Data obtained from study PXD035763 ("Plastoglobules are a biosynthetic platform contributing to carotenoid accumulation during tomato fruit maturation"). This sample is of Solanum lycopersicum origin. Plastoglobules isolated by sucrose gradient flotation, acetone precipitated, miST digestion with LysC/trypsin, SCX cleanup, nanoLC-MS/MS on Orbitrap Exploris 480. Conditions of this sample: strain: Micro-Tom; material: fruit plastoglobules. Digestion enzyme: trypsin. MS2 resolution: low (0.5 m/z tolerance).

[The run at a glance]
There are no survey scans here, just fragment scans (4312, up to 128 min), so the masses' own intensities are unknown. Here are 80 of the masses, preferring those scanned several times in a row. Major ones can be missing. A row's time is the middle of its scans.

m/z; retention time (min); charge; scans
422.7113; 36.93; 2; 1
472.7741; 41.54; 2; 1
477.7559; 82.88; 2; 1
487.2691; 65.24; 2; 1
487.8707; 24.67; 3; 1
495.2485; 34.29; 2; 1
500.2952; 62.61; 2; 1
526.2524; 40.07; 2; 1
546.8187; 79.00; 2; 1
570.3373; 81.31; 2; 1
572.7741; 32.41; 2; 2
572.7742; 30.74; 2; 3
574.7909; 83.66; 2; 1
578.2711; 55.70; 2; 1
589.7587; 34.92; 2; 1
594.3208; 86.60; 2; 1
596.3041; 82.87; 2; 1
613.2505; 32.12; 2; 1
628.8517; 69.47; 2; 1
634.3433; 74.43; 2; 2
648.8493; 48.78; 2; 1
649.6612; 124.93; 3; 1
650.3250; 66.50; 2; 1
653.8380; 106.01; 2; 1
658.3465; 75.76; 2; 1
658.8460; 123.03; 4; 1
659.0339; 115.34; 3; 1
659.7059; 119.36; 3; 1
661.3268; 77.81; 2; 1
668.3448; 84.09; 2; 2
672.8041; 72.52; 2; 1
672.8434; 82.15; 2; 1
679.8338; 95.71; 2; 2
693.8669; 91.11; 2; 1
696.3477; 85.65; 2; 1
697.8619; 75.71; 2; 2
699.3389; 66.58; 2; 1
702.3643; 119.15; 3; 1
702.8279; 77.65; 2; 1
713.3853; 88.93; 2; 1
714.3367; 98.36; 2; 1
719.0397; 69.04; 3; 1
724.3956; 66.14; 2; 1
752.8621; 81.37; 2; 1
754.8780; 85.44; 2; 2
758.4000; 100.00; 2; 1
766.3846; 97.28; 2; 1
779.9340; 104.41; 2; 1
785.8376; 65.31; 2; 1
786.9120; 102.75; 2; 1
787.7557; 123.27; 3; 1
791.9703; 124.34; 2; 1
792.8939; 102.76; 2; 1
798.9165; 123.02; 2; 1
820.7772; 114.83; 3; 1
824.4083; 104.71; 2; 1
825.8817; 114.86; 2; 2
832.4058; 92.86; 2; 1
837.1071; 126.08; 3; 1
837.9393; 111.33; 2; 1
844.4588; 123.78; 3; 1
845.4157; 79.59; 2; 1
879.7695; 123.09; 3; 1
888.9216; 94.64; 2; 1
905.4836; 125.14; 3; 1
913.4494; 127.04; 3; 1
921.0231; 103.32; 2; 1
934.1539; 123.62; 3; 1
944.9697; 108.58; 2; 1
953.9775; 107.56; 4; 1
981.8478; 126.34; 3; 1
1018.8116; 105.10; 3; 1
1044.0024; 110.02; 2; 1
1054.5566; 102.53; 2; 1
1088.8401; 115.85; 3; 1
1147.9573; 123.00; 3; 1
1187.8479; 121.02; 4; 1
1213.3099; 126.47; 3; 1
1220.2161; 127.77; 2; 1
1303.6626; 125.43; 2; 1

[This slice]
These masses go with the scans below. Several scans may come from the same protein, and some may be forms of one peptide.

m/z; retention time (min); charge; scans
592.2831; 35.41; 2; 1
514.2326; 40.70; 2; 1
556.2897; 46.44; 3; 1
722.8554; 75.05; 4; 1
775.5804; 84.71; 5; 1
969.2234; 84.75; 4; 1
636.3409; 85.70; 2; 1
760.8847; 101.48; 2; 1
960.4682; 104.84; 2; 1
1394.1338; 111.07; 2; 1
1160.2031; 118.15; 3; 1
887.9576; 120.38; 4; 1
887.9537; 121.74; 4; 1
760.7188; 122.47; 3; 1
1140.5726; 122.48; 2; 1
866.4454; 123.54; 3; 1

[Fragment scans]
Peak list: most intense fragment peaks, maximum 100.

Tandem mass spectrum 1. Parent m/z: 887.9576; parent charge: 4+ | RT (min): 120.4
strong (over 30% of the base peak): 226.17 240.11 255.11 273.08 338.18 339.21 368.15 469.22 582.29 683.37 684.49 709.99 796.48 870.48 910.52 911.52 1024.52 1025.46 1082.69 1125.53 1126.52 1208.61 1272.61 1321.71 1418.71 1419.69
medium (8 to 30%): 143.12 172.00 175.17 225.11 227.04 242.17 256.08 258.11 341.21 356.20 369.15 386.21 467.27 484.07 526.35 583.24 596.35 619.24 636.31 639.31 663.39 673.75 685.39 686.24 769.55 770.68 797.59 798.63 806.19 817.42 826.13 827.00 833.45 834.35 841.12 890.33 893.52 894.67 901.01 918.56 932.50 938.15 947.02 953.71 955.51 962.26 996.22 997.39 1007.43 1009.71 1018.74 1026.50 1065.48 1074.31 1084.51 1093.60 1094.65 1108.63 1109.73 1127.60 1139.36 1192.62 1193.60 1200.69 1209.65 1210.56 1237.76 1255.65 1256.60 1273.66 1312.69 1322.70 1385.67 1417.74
Matched peaks:
y1 +R: 175.17
y2 +Y: 338.18
y3 +M: 469.22
y4 +L: 582.29
y5 +T: 683.37
y6 +L: 796.48
y7 +N: 910.52
y8 +N: 1024.52
y10 +M(+15.99)T: 1272.61
y11 +I: 1385.67
b2 +NG: 172.00
b3 +T: 273.08
b4 +I: 386.21
b18²⁺: 962.26
b19²⁺ +L: 1018.74
b20²⁺ +Q: 1082.69
b21²⁺ +I: 1139.36
b3-H2O: 255.11
b4-H2O: 368.15
b6-H2O: 596.35
b19-H2O²⁺: 1009.71
a9 or y7-NH3: 893.52
b11-NH3 or y9-NH3: 1108.63
y9 or b11: 1125.53
y5 isotope: 684.49
y6 isotope: 797.59
y7 isotope: 911.52
y10 isotope: 1273.66
Potential peptides: {"NGTIIDLGHFGKDVETPQLQIM(+15.99)TNNLTLMYR": 0.50, "NGTIIDLGHFGKEVDTPQLQIM(+15.99)TNNLTLMYR": 0.40}
Source protein: a variant or close relative of Polyphenol oxidase E, chloroplastic (Q08307), if the peptide is right

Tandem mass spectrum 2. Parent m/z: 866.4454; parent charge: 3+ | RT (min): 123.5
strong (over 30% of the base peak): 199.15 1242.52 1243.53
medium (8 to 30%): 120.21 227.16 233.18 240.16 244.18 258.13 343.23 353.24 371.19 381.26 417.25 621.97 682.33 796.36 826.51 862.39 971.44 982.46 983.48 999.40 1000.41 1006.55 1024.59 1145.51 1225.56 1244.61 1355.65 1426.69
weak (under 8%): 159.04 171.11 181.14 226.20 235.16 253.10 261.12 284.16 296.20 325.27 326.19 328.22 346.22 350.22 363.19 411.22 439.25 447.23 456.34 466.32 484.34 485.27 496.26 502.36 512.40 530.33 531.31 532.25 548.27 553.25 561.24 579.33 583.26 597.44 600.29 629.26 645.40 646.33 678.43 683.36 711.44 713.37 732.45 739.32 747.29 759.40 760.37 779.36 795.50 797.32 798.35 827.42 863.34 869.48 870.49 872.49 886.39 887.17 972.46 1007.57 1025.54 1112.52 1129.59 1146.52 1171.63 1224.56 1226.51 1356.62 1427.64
Matched peaks:
y2 +PK: 244.18
y3 +H: 381.26
y4 +D: 496.26
y5 +W: 682.33
y6 +N: 796.36
y7 +W: 982.46
y8 +Y: 1145.51
y9 +P: 1242.52
y10 +L: 1355.65
y11 +A: 1426.69
y14²⁺ +PTF: 886.39
b2 +IL: 227.16
b3 +G: 284.16
b4 +S: 371.19
b5 +L: 484.34
b6 +I: 597.44
b7 +N: 711.44
b8 +D: 826.51
b10 +PT: 1024.59
b11 +F: 1171.63
y3-H2O: 363.19
y9-NH3: 1225.56
b4-H2O: 353.24
b5-H2O: 466.32
b6-H2O: 579.33
b10-H2O: 1006.55
a2: 199.15
a4: 343.23
a5: 456.34
b12²⁺ or y9²⁺: 621.97
imm. F: 120.21
imm. W: 159.04
b5 isotope: 485.27
y5 isotope: 683.36
y6 isotope: 797.32
b8 isotope: 827.42
y7 isotope: 983.48
b10 isotope: 1025.54
y8 isotope: 1146.52
y9-NH3 isotope: 1226.51
y9 isotope: 1243.53
y10 isotope: 1356.62
y11 isotope: 1427.64
Potential peptides: {"ILGSLINDPTFALPYWNWDHPK": 0.99}
Source protein: Polyphenol oxidase E, chloroplastic (Q08307)

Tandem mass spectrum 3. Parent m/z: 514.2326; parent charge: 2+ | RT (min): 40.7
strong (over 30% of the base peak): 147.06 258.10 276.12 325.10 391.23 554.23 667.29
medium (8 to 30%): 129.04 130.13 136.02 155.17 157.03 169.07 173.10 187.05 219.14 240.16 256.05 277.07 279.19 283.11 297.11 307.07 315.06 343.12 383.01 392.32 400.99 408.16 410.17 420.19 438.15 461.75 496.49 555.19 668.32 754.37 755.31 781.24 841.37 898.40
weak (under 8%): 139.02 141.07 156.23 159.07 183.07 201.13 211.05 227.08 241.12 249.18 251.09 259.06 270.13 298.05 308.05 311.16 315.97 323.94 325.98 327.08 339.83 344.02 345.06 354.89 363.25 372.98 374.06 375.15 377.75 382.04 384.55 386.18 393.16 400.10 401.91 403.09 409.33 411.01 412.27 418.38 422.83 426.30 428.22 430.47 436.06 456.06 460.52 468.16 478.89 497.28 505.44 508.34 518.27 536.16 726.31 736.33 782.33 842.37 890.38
Matched peaks:
y1 +K: 147.06
y2 +E: 276.12
y3 +D: 391.23
y4 +Y: 554.23
y5 +L: 667.29
y6 +S: 754.37
y7 +S: 841.37
y8 +G: 898.40
b2 +EG: 187.05
y1-H2O: 129.04
y2-H2O: 258.10
y4-H2O: 536.16
y5-H2O²⁺: 325.10
y6-H2O: 736.33
b2-H2O: 169.07
b3-H2O: 256.05
b4-H2O: 343.12
a2: 159.07
imm. Y: 136.02
y4 isotope: 555.19
y5 isotope: 668.32
y6 isotope: 755.31
y7 isotope: 842.37
Potential peptides: {"EGSSLYDEK": 0.99}
Source protein: Polyphenol oxidase E, chloroplastic (Q08307)

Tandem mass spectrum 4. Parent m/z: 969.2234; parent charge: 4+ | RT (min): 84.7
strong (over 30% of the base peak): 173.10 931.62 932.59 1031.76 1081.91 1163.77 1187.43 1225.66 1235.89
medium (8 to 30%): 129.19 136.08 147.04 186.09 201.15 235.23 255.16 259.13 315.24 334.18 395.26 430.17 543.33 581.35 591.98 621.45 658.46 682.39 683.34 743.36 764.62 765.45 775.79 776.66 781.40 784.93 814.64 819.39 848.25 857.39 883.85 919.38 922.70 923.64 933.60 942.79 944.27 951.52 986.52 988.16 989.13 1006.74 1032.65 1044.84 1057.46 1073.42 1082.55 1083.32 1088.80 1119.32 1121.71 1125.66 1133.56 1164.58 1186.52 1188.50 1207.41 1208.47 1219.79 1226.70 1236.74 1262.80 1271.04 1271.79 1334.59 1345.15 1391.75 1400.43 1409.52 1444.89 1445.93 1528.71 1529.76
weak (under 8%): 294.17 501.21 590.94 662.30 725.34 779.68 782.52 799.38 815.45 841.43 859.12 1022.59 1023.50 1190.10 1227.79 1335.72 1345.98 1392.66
Matched peaks:
y1 +K: 147.04
y2 +F: 294.17
y3 +T: 395.26
y5 +SV: 581.35
y6 +T: 682.39
y7 +V: 781.40
y10 +TNH: 1133.56
y12 +SN: 1334.59
y13 +G: 1391.75
y14 +H: 1528.71
y15²⁺ +V: 814.64
y17²⁺ +PH: 931.62
y18²⁺ +L: 988.16
y19²⁺ +S: 1031.76
y20²⁺ +T: 1081.91
y21²⁺ +Y: 1163.77
y22²⁺ +S: 1207.41
y23²⁺ +G: 1235.89
y25²⁺ +FA: 1345.15
y26²⁺ +E: 1409.52
y27²⁺ +A: 1444.89
y29³⁺ +DK: 1044.84
y33³⁺: 1187.43
y34³⁺ +N: 1225.66
b2 +TV: 201.15
b3 +N: 315.24
b5 +AD: 501.21
b7 +EL: 743.36
b9 +DK: 986.52
b10 +A: 1057.46
b11 +E: 1186.52
y19-H2O²⁺: 1022.59
b7-H2O: 725.34
a2: 173.10
y24²⁺ or b24²⁺: 1271.04
imm. Y: 136.08
y6 isotope: 683.34
y7 isotope: 782.52
y13 isotope: 1392.66
y14 isotope: 1529.76
Potential peptides: {"TVNADELDKAEFAGSYTSLPHVHGSNTNHVTSVTFK": 0.99}
Source protein: a variant or close relative of Polyphenol oxidase E, chloroplastic (Q08307)

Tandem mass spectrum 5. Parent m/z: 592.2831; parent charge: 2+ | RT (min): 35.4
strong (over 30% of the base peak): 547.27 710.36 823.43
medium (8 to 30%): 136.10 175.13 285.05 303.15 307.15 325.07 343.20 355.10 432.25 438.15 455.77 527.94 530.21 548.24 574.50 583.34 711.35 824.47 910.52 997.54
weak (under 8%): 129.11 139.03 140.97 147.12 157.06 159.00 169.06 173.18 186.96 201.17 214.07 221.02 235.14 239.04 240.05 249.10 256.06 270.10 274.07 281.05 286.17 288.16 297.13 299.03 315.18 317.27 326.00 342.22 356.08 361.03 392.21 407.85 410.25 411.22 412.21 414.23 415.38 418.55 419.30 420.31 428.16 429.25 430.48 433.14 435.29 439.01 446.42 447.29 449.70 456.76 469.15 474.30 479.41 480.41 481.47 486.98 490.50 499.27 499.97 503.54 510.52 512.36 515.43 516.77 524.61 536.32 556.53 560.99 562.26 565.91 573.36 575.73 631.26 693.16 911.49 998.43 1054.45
Against scan 3, the neutral mass is about 156.10 Da heavier. Shifted by that mass: scan 3's y1 to 303.15 (y2 here), y2 to 432.25 (y3 here), y3 to 547.27 (y4 here), y4 to 710.36 (y5 here), y5 to 823.43 (y6 here).
Matched peaks:
y1 +R: 175.13
y2 +K: 303.15
y3 +E: 432.25
y4 +D: 547.27
y5 +Y: 710.36
y6 +L: 823.43
y7 +S: 910.52
y7²⁺: 455.77
y8 +S: 997.54
y9 +G: 1054.45
y9²⁺: 527.94
b3 +EGS: 274.07
b5 +SL: 474.30
y3-H2O: 414.23
y4-NH3: 530.21
b2-H2O: 169.06
b3-H2O: 256.06
b4-H2O: 343.20
a2: 159.00
precursor-H2O²⁺: 583.34
imm. Y: 136.10
y3 isotope: 433.14
y4 isotope: 548.24
y5 isotope: 711.35
y6 isotope: 824.47
y7 isotope: 911.49
y8 isotope: 998.43
Potential peptides: {"EGSSLYDEKR": 0.99}
Source protein: Polyphenol oxidase E, chloroplastic (Q08307)

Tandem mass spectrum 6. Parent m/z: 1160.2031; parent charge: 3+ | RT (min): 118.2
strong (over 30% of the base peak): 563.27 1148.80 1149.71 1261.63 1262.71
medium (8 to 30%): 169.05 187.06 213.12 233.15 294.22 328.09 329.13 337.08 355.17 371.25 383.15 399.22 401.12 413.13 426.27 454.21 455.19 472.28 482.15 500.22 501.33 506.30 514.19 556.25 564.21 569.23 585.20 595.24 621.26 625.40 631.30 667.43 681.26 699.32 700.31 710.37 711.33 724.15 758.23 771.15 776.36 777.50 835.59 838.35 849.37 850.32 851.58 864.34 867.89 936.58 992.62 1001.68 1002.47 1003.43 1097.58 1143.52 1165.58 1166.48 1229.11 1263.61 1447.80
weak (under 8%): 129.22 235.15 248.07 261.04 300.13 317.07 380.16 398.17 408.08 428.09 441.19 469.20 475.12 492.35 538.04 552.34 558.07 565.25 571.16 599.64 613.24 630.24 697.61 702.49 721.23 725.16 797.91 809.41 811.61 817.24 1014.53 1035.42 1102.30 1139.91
Matched peaks:
y2 +TK: 248.07
y5 +PSM: 563.27
y6 +F: 710.37
y7 +K: 838.35
y10 +PYY: 1261.63
y10²⁺: 631.30
y12 +SV: 1447.80
y17²⁺: 1002.47
y20²⁺ +PPV: 1148.80
b2 +EG: 187.06
b4 +VD: 401.12
b5 +V: 500.22
b6 +I: 613.24
b7 +Y: 776.36
b2-H2O: 169.05
b4-H2O: 383.15
b5-H2O: 482.15
b6-H2O: 595.24
a5: 472.28
b5 isotope: 501.33
y5 isotope: 564.21
y6 isotope: 711.33
y10 isotope: 1262.71
Potential peptides: {"EGVDVIYSC(+57.02)C(+57.02)PPVPDDIDSVPYYKFPSMTK": 0.99}
Source protein: Polyphenol oxidase E, chloroplastic (Q08307)

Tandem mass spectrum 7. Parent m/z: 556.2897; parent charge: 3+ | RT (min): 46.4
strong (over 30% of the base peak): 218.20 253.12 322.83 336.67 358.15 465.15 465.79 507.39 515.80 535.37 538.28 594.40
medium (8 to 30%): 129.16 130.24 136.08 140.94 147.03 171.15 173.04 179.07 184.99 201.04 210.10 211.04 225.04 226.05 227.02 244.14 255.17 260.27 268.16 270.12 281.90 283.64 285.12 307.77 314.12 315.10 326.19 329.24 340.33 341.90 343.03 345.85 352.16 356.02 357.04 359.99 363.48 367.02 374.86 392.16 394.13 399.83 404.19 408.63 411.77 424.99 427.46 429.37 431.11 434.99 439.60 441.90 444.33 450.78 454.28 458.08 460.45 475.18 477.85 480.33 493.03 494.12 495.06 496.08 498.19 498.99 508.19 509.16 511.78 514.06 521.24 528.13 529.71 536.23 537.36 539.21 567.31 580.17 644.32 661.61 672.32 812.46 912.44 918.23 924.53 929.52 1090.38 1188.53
Matched peaks:
y1 +K: 147.03
y2 +A: 218.20
y4 +YV: 480.33
y7²⁺ +DEE: 427.46
y8 +A: 924.53
y9²⁺ +A: 498.19
b2 +IR: 270.12
b5 +PPA: 535.37
b6 +H: 672.32
b6²⁺: 336.67
b9 +AAD: 929.52
b9²⁺: 465.15
b10²⁺ +E: 529.71
b11²⁺ +E: 594.40
b2-NH3: 253.12
imm. Y: 136.08
b5 isotope: 536.23
Potential peptides: {"IRPPAHAADEEYVAK": 0.99}
Source protein: Polyphenol oxidase E, chloroplastic (Q08307)

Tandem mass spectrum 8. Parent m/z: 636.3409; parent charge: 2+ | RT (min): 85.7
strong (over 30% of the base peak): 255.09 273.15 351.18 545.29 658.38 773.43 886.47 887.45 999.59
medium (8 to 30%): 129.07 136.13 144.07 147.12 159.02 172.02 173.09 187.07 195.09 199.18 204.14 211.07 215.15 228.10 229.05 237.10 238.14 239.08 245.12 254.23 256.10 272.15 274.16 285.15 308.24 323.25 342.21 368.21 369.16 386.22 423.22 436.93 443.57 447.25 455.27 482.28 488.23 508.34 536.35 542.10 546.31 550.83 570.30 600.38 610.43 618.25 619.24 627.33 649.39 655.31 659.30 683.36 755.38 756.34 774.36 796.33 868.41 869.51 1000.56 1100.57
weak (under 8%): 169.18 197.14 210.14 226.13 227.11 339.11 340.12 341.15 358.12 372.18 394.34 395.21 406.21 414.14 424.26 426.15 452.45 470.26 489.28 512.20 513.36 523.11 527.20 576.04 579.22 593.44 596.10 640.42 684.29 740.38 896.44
Matched peaks:
y1 +K: 147.12
y2 +G: 204.14
y3 +F: 351.18
y4 +H: 488.23
y5 +G: 545.29
y6 +L: 658.38
y7 +D: 773.43
y8 +I: 886.47
y9 +I: 999.59
y10 +T: 1100.57
y10²⁺: 550.83
b2 +NG: 172.02
b3 +T: 273.15
b4 +I: 386.22
y1-H2O: 129.07
y2-NH3: 187.07
y4-H2O: 470.26
y5-H2O: 527.20
y6-H2O: 640.42
y7-H2O: 755.38
b3-H2O: 255.09
b4-H2O: 368.21
b5-NH3: 482.28
a2: 144.07
a3: 245.12
a4: 358.12
precursor-H2O²⁺: 627.33
y4 isotope: 489.28
y5 isotope: 546.31
y6 isotope: 659.30
y7 isotope: 774.36
y8 isotope: 887.45
y9 isotope: 1000.56
Potential peptides: {"NGTIIDLGHFGK": 0.99}
Source protein: Polyphenol oxidase E, chloroplastic (Q08307)

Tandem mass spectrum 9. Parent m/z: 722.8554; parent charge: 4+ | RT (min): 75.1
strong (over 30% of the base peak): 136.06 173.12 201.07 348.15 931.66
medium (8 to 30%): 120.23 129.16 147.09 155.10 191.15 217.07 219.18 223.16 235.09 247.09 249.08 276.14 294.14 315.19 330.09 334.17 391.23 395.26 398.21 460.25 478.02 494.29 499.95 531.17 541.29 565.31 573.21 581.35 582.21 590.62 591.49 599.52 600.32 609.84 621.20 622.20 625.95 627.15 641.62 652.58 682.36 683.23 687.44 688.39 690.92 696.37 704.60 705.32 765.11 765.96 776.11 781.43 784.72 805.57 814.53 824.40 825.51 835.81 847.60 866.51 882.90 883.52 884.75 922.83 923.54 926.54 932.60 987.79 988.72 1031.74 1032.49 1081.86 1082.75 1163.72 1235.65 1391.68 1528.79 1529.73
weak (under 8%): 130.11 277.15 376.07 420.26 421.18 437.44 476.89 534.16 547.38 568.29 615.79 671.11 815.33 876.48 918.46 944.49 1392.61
Against scan 4, this peptide measures about 985.47 Da lighter. The peaks in common include scan 4's y7, y13, y14, y15²⁺, y17²⁺, y19²⁺, y21²⁺ and y23²⁺. Moved by the same mass: that scan's b11 to 201.07 (b2 here).
Matched peaks:
y1 +K: 147.09
y2 +F: 294.14
y3 +T: 395.26
y4 +V: 494.29
y5 +S: 581.35
y6 +T: 682.36
y7 +V: 781.43
y8 +H: 918.46
y9 +N: 1032.49
y13: 1391.68
y13²⁺: 696.37
y14 +H: 1528.79
y14²⁺: 765.11
y15²⁺ +V: 814.53
y16²⁺ +H: 882.90
y17²⁺ +P: 931.66
y19²⁺ +SL: 1031.74
y21²⁺ +YT: 1163.72
y23²⁺ +GS: 1235.65
y23³⁺: 824.40
b2 +AE: 201.07
b3 +F: 348.15
y2-H2O: 276.14
b3-H2O: 330.09
a2: 173.12
a4 or y7²⁺: 391.23
imm. Y: 136.06
y6 isotope: 683.23
y13 isotope: 1392.61
y14 isotope: 1529.73
Potential peptides: {"AEFAGSYTSLPHVHGSNTNHVTSVTFK": 0.99}
Source protein: a variant or close relative of Polyphenol oxidase E, chloroplastic (Q08307)

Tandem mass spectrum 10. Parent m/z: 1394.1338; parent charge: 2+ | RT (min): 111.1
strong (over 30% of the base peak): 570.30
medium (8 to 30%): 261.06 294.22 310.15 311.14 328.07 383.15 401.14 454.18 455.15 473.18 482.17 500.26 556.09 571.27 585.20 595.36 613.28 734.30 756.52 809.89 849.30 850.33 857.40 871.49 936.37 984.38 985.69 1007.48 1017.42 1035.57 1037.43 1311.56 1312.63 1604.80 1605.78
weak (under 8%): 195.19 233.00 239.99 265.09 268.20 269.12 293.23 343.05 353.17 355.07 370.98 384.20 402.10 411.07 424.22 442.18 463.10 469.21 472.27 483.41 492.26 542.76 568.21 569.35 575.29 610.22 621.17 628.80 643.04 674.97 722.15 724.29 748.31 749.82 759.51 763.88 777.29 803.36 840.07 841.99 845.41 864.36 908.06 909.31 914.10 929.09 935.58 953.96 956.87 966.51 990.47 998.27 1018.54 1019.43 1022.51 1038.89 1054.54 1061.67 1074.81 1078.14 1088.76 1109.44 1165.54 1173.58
Compared with scan 6, this peptide measures about 691.33 Da lighter. Recurring here: scan 6's b4, b5 and b6. Shifted by that mass: scan 6's y10 to 570.30 (y4 here), y12 to 756.52 (y6 here).
Matched peaks:
y2 +YK: 310.15
y3 +Y: 473.18
y4 +P: 570.30
y6 +SV: 756.52
y7 +D: 871.49
y8 +I: 984.38
y11 +PDD: 1311.56
y14 +PPV: 1604.80
b4: 401.14
b5 +V: 500.26
b6 +I: 613.28
y2-NH3: 293.23
y8-H2O: 966.51
b3-H2O: 268.20
b4-H2O: 383.15
b5-H2O: 482.17
b6-H2O: 595.36
b8-H2O: 845.41
b10-H2O: 1165.54
a5: 472.27
a7: 748.31
b4 isotope: 402.10
y4 isotope: 571.27
y11 isotope: 1312.63
Potential peptides: {"EGVDVIYSC(+57.02)C(+57.02)PPVPDDIDSVPYYK": 0.90}
Source protein: Polyphenol oxidase E, chloroplastic (Q08307)

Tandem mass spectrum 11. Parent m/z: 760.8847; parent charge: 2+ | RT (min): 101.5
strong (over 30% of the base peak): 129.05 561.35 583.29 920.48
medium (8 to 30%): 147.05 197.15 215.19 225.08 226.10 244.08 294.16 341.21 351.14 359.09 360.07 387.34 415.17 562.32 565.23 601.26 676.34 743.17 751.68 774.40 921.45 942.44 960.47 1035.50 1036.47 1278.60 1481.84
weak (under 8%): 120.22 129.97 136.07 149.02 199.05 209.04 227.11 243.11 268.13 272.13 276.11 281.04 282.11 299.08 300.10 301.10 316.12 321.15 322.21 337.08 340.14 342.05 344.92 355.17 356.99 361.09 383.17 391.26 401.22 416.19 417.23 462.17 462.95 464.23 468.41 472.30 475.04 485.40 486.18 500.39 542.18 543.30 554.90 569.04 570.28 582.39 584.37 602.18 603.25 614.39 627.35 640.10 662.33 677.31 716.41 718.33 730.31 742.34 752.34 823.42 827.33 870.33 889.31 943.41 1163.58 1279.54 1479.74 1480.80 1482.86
Matched peaks:
y1 +K: 147.05
y2 +F: 294.16
y3 +G: 351.14
y4 +L: 464.23
y5 +P: 561.35
y6 +D: 676.34
y7 +F: 823.42
y8 +P: 920.48
y9 +D: 1035.50
y10 +K: 1163.58
y10²⁺: 582.39
y11 +D: 1278.60
b2 +EL: 243.11
b4 +DK: 486.18
b5 +D: 601.26
b8 +PFD: 960.47
y1-H2O: 129.05
y2-H2O: 276.11
y5-H2O: 543.30
b2-H2O: 225.08
b2-NH3: 226.10
b3-H2O: 340.14
b5-H2O: 583.29
b7-H2O: 827.33
b8-H2O: 942.44
a2: 215.19
precursor-H2O²⁺: 751.68
y5 isotope: 562.32
b5 isotope: 602.18
y6 isotope: 677.31
y8 isotope: 921.45
y9 isotope: 1036.47
y11 isotope: 1279.54
Potential peptides: {"ELDKDPFDPLGFK": 0.99}
Source protein: Polyphenol oxidase E, chloroplastic (Q08307)

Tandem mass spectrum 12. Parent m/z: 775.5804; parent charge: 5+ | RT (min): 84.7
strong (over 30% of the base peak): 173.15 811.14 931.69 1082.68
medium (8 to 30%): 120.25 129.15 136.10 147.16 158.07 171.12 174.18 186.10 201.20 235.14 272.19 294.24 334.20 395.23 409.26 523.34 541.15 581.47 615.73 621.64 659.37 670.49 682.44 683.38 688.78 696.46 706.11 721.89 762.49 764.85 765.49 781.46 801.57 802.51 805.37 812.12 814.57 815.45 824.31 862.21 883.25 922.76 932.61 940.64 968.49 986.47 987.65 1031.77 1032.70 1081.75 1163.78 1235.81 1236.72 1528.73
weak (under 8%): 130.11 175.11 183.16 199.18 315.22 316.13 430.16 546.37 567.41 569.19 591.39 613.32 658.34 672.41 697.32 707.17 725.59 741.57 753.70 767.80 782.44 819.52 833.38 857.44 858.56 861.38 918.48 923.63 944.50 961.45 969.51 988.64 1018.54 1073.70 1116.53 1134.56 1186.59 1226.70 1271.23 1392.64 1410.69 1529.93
Same neutral mass as scan 4, at another charge and at about the same time. The peaks in common include scan 4's y5, y6, y7, y14, y15²⁺, y17²⁺, y19²⁺ and y23²⁺.
Matched peaks:
y1 +K: 147.16
y2 +F: 294.24
y3 +T: 395.23
y5 +SV: 581.47
y6 +T: 682.44
y7 +V: 781.46
y8 +H: 918.48
y10²⁺ +TN: 567.41
y13²⁺ +GSN: 696.46
y14 +H: 1528.73
y15²⁺ +V: 814.57
y16²⁺ +H: 883.25
y17²⁺ +P: 931.69
y19²⁺ +SL: 1031.77
y20³⁺ +T: 721.89
y22³⁺ +SY: 805.37
y23²⁺ +G: 1235.81
y23³⁺: 824.31
b2 +TV: 201.20
b3 +N: 315.22
b9: 986.47
b11 +AE: 1186.59
y1-H2O: 129.15
y10-NH3: 1116.53
y23-H2O²⁺: 1226.70
b2-H2O: 183.16
b6-NH3: 613.32
b9-H2O: 968.49
a2: 173.15
y21²⁺ or y32³⁺: 1163.78
imm. F: 120.25
imm. Y: 136.10
y6 isotope: 683.38
y7 isotope: 782.44
b9 isotope: 987.65
y14 isotope: 1529.93
Potential peptides: {"TVNADELDKAEFAGSYTSLPHVHGSNTNHVTSVTFK": 0.99}
Source protein: a variant or close relative of Polyphenol oxidase E, chloroplastic (Q08307)

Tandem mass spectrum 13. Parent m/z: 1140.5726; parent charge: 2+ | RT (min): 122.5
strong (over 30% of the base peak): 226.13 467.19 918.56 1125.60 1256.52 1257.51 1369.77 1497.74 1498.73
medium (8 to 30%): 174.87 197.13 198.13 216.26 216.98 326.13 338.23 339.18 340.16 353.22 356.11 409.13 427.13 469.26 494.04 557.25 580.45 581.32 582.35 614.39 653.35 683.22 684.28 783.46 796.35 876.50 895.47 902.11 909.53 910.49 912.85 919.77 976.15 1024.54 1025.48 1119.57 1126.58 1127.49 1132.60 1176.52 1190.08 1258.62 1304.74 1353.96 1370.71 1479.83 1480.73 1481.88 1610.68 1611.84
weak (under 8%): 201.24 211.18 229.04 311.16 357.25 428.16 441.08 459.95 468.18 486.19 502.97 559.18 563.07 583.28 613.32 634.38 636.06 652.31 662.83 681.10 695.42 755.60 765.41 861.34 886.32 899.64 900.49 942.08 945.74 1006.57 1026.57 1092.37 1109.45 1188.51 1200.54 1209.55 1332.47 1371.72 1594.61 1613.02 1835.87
Matched peaks:
y2 +YR: 338.23
y3 +M: 469.26
y4 +L: 582.35
y5 +T: 683.22
y6 +L: 796.35
y7 +N: 910.49
y9 +TN: 1125.60
y10 +M: 1256.52
y11 +I: 1369.77
y12 +Q: 1497.74
y15 +PQL: 1835.87
y15²⁺: 918.56
b2 +EV: 229.04
b7: 783.46
b12: 1370.71
y12-H2O: 1479.83
y12-NH3: 1480.73
y15-H2O²⁺: 909.53
b2-H2O: 211.18
b3-H2O: 326.13
b4-H2O: 427.13
b6-H2O: 652.31
b6-NH3: 653.35
b7-H2O: 765.41
a2: 201.24
y8 or b9: 1024.54
y4 isotope: 583.28
y9 isotope: 1126.58
y10 isotope: 1257.51
b12 isotope: 1371.72
y12-NH3 isotope: 1481.88
y12 isotope: 1498.73
Potential peptides: {"EVDTPQLQIMTNNLTLMYR": 0.98}
Source protein: Polyphenol oxidase E, chloroplastic (Q08307)

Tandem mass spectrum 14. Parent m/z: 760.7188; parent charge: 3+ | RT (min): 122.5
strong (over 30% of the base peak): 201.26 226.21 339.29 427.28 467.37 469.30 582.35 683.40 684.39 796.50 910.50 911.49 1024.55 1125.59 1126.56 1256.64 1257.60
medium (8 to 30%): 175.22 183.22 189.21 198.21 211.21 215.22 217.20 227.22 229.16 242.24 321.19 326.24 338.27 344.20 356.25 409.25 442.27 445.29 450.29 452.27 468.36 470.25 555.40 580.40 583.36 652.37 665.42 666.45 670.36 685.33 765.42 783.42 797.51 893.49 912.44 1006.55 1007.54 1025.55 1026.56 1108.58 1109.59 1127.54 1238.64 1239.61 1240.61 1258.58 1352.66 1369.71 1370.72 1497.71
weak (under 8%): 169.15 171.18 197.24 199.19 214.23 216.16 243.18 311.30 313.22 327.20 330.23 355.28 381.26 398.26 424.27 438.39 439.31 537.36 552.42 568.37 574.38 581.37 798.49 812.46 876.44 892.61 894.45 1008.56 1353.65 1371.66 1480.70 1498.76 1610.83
Same neutral mass as scan 13, at another charge and at about the same time. The peaks in common include scan 13's y3, y4, y5, y6, y7, y9, y11 and y12.
Matched peaks:
y1 +R: 175.22
y2 +Y: 338.27
y3 +M: 469.30
y4 +L: 582.35
y5 +T: 683.40
y6 +L: 796.50
y7 +N: 910.50
y9 +TN: 1125.59
y11 +IM: 1369.71
y12 +Q: 1497.71
y13 +L: 1610.83
b2 +EV: 229.16
b3 +D: 344.20
b4 +T: 445.29
b6 +PQ: 670.36
b7 +L: 783.42
y2-NH3: 321.19
y3-NH3: 452.27
y5-H2O: 665.42
y7-H2O: 892.61
y9-NH3: 1108.58
b2-H2O: 211.21
b3-H2O: 326.24
b4-H2O: 427.28
b6-H2O: 652.37
b7-H2O: 765.42
a2: 201.26
b8-H2O or y7-NH3: 893.49
y8-H2O or b9-H2O: 1006.55
y8-NH3 or b9-NH3: 1007.54
y8 or b9: 1024.55
b11-H2O or y10-H2O: 1238.64
y10-NH3 or b11-NH3: 1239.61
y10 or b11: 1256.64
b12-H2O or y11-NH3: 1352.66
y3 isotope: 470.25
y4 isotope: 583.36
y5 isotope: 684.39
y6 isotope: 797.51
y9-NH3 isotope: 1109.59
y9 isotope: 1126.56
y12 isotope: 1498.76
Potential peptides: {"EVDTPQLQIMTNNLTLMYR": 0.95}
Source protein: Polyphenol oxidase E, chloroplastic (Q08307)

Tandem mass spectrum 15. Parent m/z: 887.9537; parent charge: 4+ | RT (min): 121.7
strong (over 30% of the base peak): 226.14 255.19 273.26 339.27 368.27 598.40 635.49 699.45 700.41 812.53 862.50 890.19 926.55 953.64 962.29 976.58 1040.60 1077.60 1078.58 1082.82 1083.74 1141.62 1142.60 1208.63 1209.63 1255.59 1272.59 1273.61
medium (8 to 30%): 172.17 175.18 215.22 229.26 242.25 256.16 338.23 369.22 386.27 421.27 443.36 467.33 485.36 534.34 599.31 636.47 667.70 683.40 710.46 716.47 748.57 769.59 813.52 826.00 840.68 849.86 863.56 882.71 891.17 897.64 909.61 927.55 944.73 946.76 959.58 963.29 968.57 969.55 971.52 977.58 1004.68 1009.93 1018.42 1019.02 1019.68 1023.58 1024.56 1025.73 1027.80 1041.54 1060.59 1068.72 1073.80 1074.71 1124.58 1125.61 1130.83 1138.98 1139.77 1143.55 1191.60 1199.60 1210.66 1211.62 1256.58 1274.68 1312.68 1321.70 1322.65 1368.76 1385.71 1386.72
Compared with scan 8, the neutral mass is about 2277.12 Da heavier. The peaks in common include scan 8's b2, b3 and b4.
Matched peaks:
y1 +R: 175.18
y2 +Y: 338.23
y3 +M(+15.99): 485.36
y4 +L: 598.40
y5 +T: 699.45
y6 +L: 812.53
y7 +N: 926.55
y8 +N: 1040.60
y9 +T: 1141.62
y10 +M: 1272.59
y11 +I: 1385.71
b2 +NG: 172.17
b3 +T: 273.26
b4 +I: 386.27
b10: 1068.72
b11 +G: 1125.61
b13 +KD: 1368.76
b18²⁺: 962.29
b20²⁺ +LQ: 1082.82
y3-H2O: 467.33
y8-NH3: 1023.58
y9-NH3: 1124.58
b3-H2O: 255.19
b4-H2O: 368.27
b7-NH3: 710.46
b16-H2O²⁺: 840.68
b20-H2O²⁺: 1073.80
y4 isotope: 599.31
y5 isotope: 700.41
y6 isotope: 813.52
y7 isotope: 927.55
y8-NH3 isotope: 1024.56
y9 isotope: 1142.60
y10 isotope: 1273.61
y11 isotope: 1386.72
Potential peptides: {"NGTIIDLGHFGKDVETPQLQIMTNNLTLM(+15.99)YR": 0.70, "NGTIIDLGHFGKEVDTPQLQIMTNNLTLM(+15.99)YR": 0.25}
Source protein: a variant or close relative of Polyphenol oxidase E, chloroplastic (Q08307), if the peptide is right

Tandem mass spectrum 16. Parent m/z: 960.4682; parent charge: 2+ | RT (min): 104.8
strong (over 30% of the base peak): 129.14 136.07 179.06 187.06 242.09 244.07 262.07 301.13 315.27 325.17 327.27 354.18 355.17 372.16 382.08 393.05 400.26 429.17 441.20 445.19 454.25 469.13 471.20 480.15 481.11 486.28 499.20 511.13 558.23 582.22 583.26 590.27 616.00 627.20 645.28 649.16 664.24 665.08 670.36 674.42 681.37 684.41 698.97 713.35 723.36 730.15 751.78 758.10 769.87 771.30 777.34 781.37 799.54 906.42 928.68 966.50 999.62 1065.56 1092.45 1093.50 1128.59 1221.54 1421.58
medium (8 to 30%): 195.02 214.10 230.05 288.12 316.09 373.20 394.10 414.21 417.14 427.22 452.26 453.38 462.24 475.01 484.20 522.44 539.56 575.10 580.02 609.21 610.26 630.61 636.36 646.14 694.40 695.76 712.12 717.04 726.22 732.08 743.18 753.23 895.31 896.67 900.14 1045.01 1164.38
Matched peaks:
y1 +C(+57.02): 179.06
y5: 664.24
y6 +I: 777.34
y7 +E: 906.42
y9 +SV: 1092.45
y10 +E: 1221.54
y12 +SI: 1421.58
b3 +VGG: 214.10
b5 +EG: 400.26
b6 +V: 499.20
a2: 129.14
y5 isotope: 665.08
y9 isotope: 1093.50
Potential peptides: {"VGGEGVSIESVEIKLEDC(+57.02)": 0.99}
Source protein: a variant or close relative of Polyphenol oxidase E, chloroplastic (Q08307)

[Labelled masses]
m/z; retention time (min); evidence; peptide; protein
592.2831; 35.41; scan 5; EGSSLYDEKR; Polyphenol oxidase E, chloroplastic (Q08307)
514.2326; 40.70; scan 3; EGSSLYDEK; Polyphenol oxidase E, chloroplastic (Q08307)
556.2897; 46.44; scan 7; IRPPAHAADEEYVAK; Polyphenol oxidase E, chloroplastic (Q08307)
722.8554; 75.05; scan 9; AEFAGSYTSLPHVHGSNTNHVTSVTFK; a variant or close relative of Polyphenol oxidase E, chloroplastic (Q08307)
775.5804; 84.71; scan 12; TVNADELDKAEFAGSYTSLPHVHGSNTNHVTSVTFK; a variant or close relative of Polyphenol oxidase E, chloroplastic (Q08307)
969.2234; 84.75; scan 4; TVNADELDKAEFAGSYTSLPHVHGSNTNHVTSVTFK; a variant or close relative of Polyphenol oxidase E, chloroplastic (Q08307)
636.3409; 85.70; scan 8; NGTIIDLGHFGK; Polyphenol oxidase E, chloroplastic (Q08307)
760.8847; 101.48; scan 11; ELDKDPFDPLGFK; Polyphenol oxidase E, chloroplastic (Q08307)
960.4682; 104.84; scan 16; VGGEGVSIESVEIKLEDC(+57.02); a variant or close relative of Polyphenol oxidase E, chloroplastic (Q08307)
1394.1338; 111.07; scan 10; EGVDVIYSC(+57.02)C(+57.02)PPVPDDIDSVPYYK; Polyphenol oxidase E, chloroplastic (Q08307)
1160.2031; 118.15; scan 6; EGVDVIYSC(+57.02)C(+57.02)PPVPDDIDSVPYYKFPSMTK; Polyphenol oxidase E, chloroplastic (Q08307)
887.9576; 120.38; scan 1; NGTIIDLGHFGKDVETPQLQIM(+15.99)TNNLTLMYR (uncertain); a variant or close relative of Polyphenol oxidase E, chloroplastic (Q08307), if the peptide is right
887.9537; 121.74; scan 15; NGTIIDLGHFGKDVETPQLQIMTNNLTLM(+15.99)YR (uncertain); a variant or close relative of Polyphenol oxidase E, chloroplastic (Q08307), if the peptide is right
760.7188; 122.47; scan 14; EVDTPQLQIMTNNLTLMYR; Polyphenol oxidase E, chloroplastic (Q08307)
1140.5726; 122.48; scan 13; EVDTPQLQIMTNNLTLMYR; Polyphenol oxidase E, chloroplastic (Q08307)
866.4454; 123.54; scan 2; ILGSLINDPTFALPYWNWDHPK; Polyphenol oxidase E, chloroplastic (Q08307)

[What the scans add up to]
- Scans 2, 3, 4, 5, 6, 7, 8, 9, 10, 11, 12, 13, 14 and 16: 12 peptides of Polyphenol oxidase E, chloroplastic (Q08307) or of its close relatives. Scans 1 and 15 may belong here too.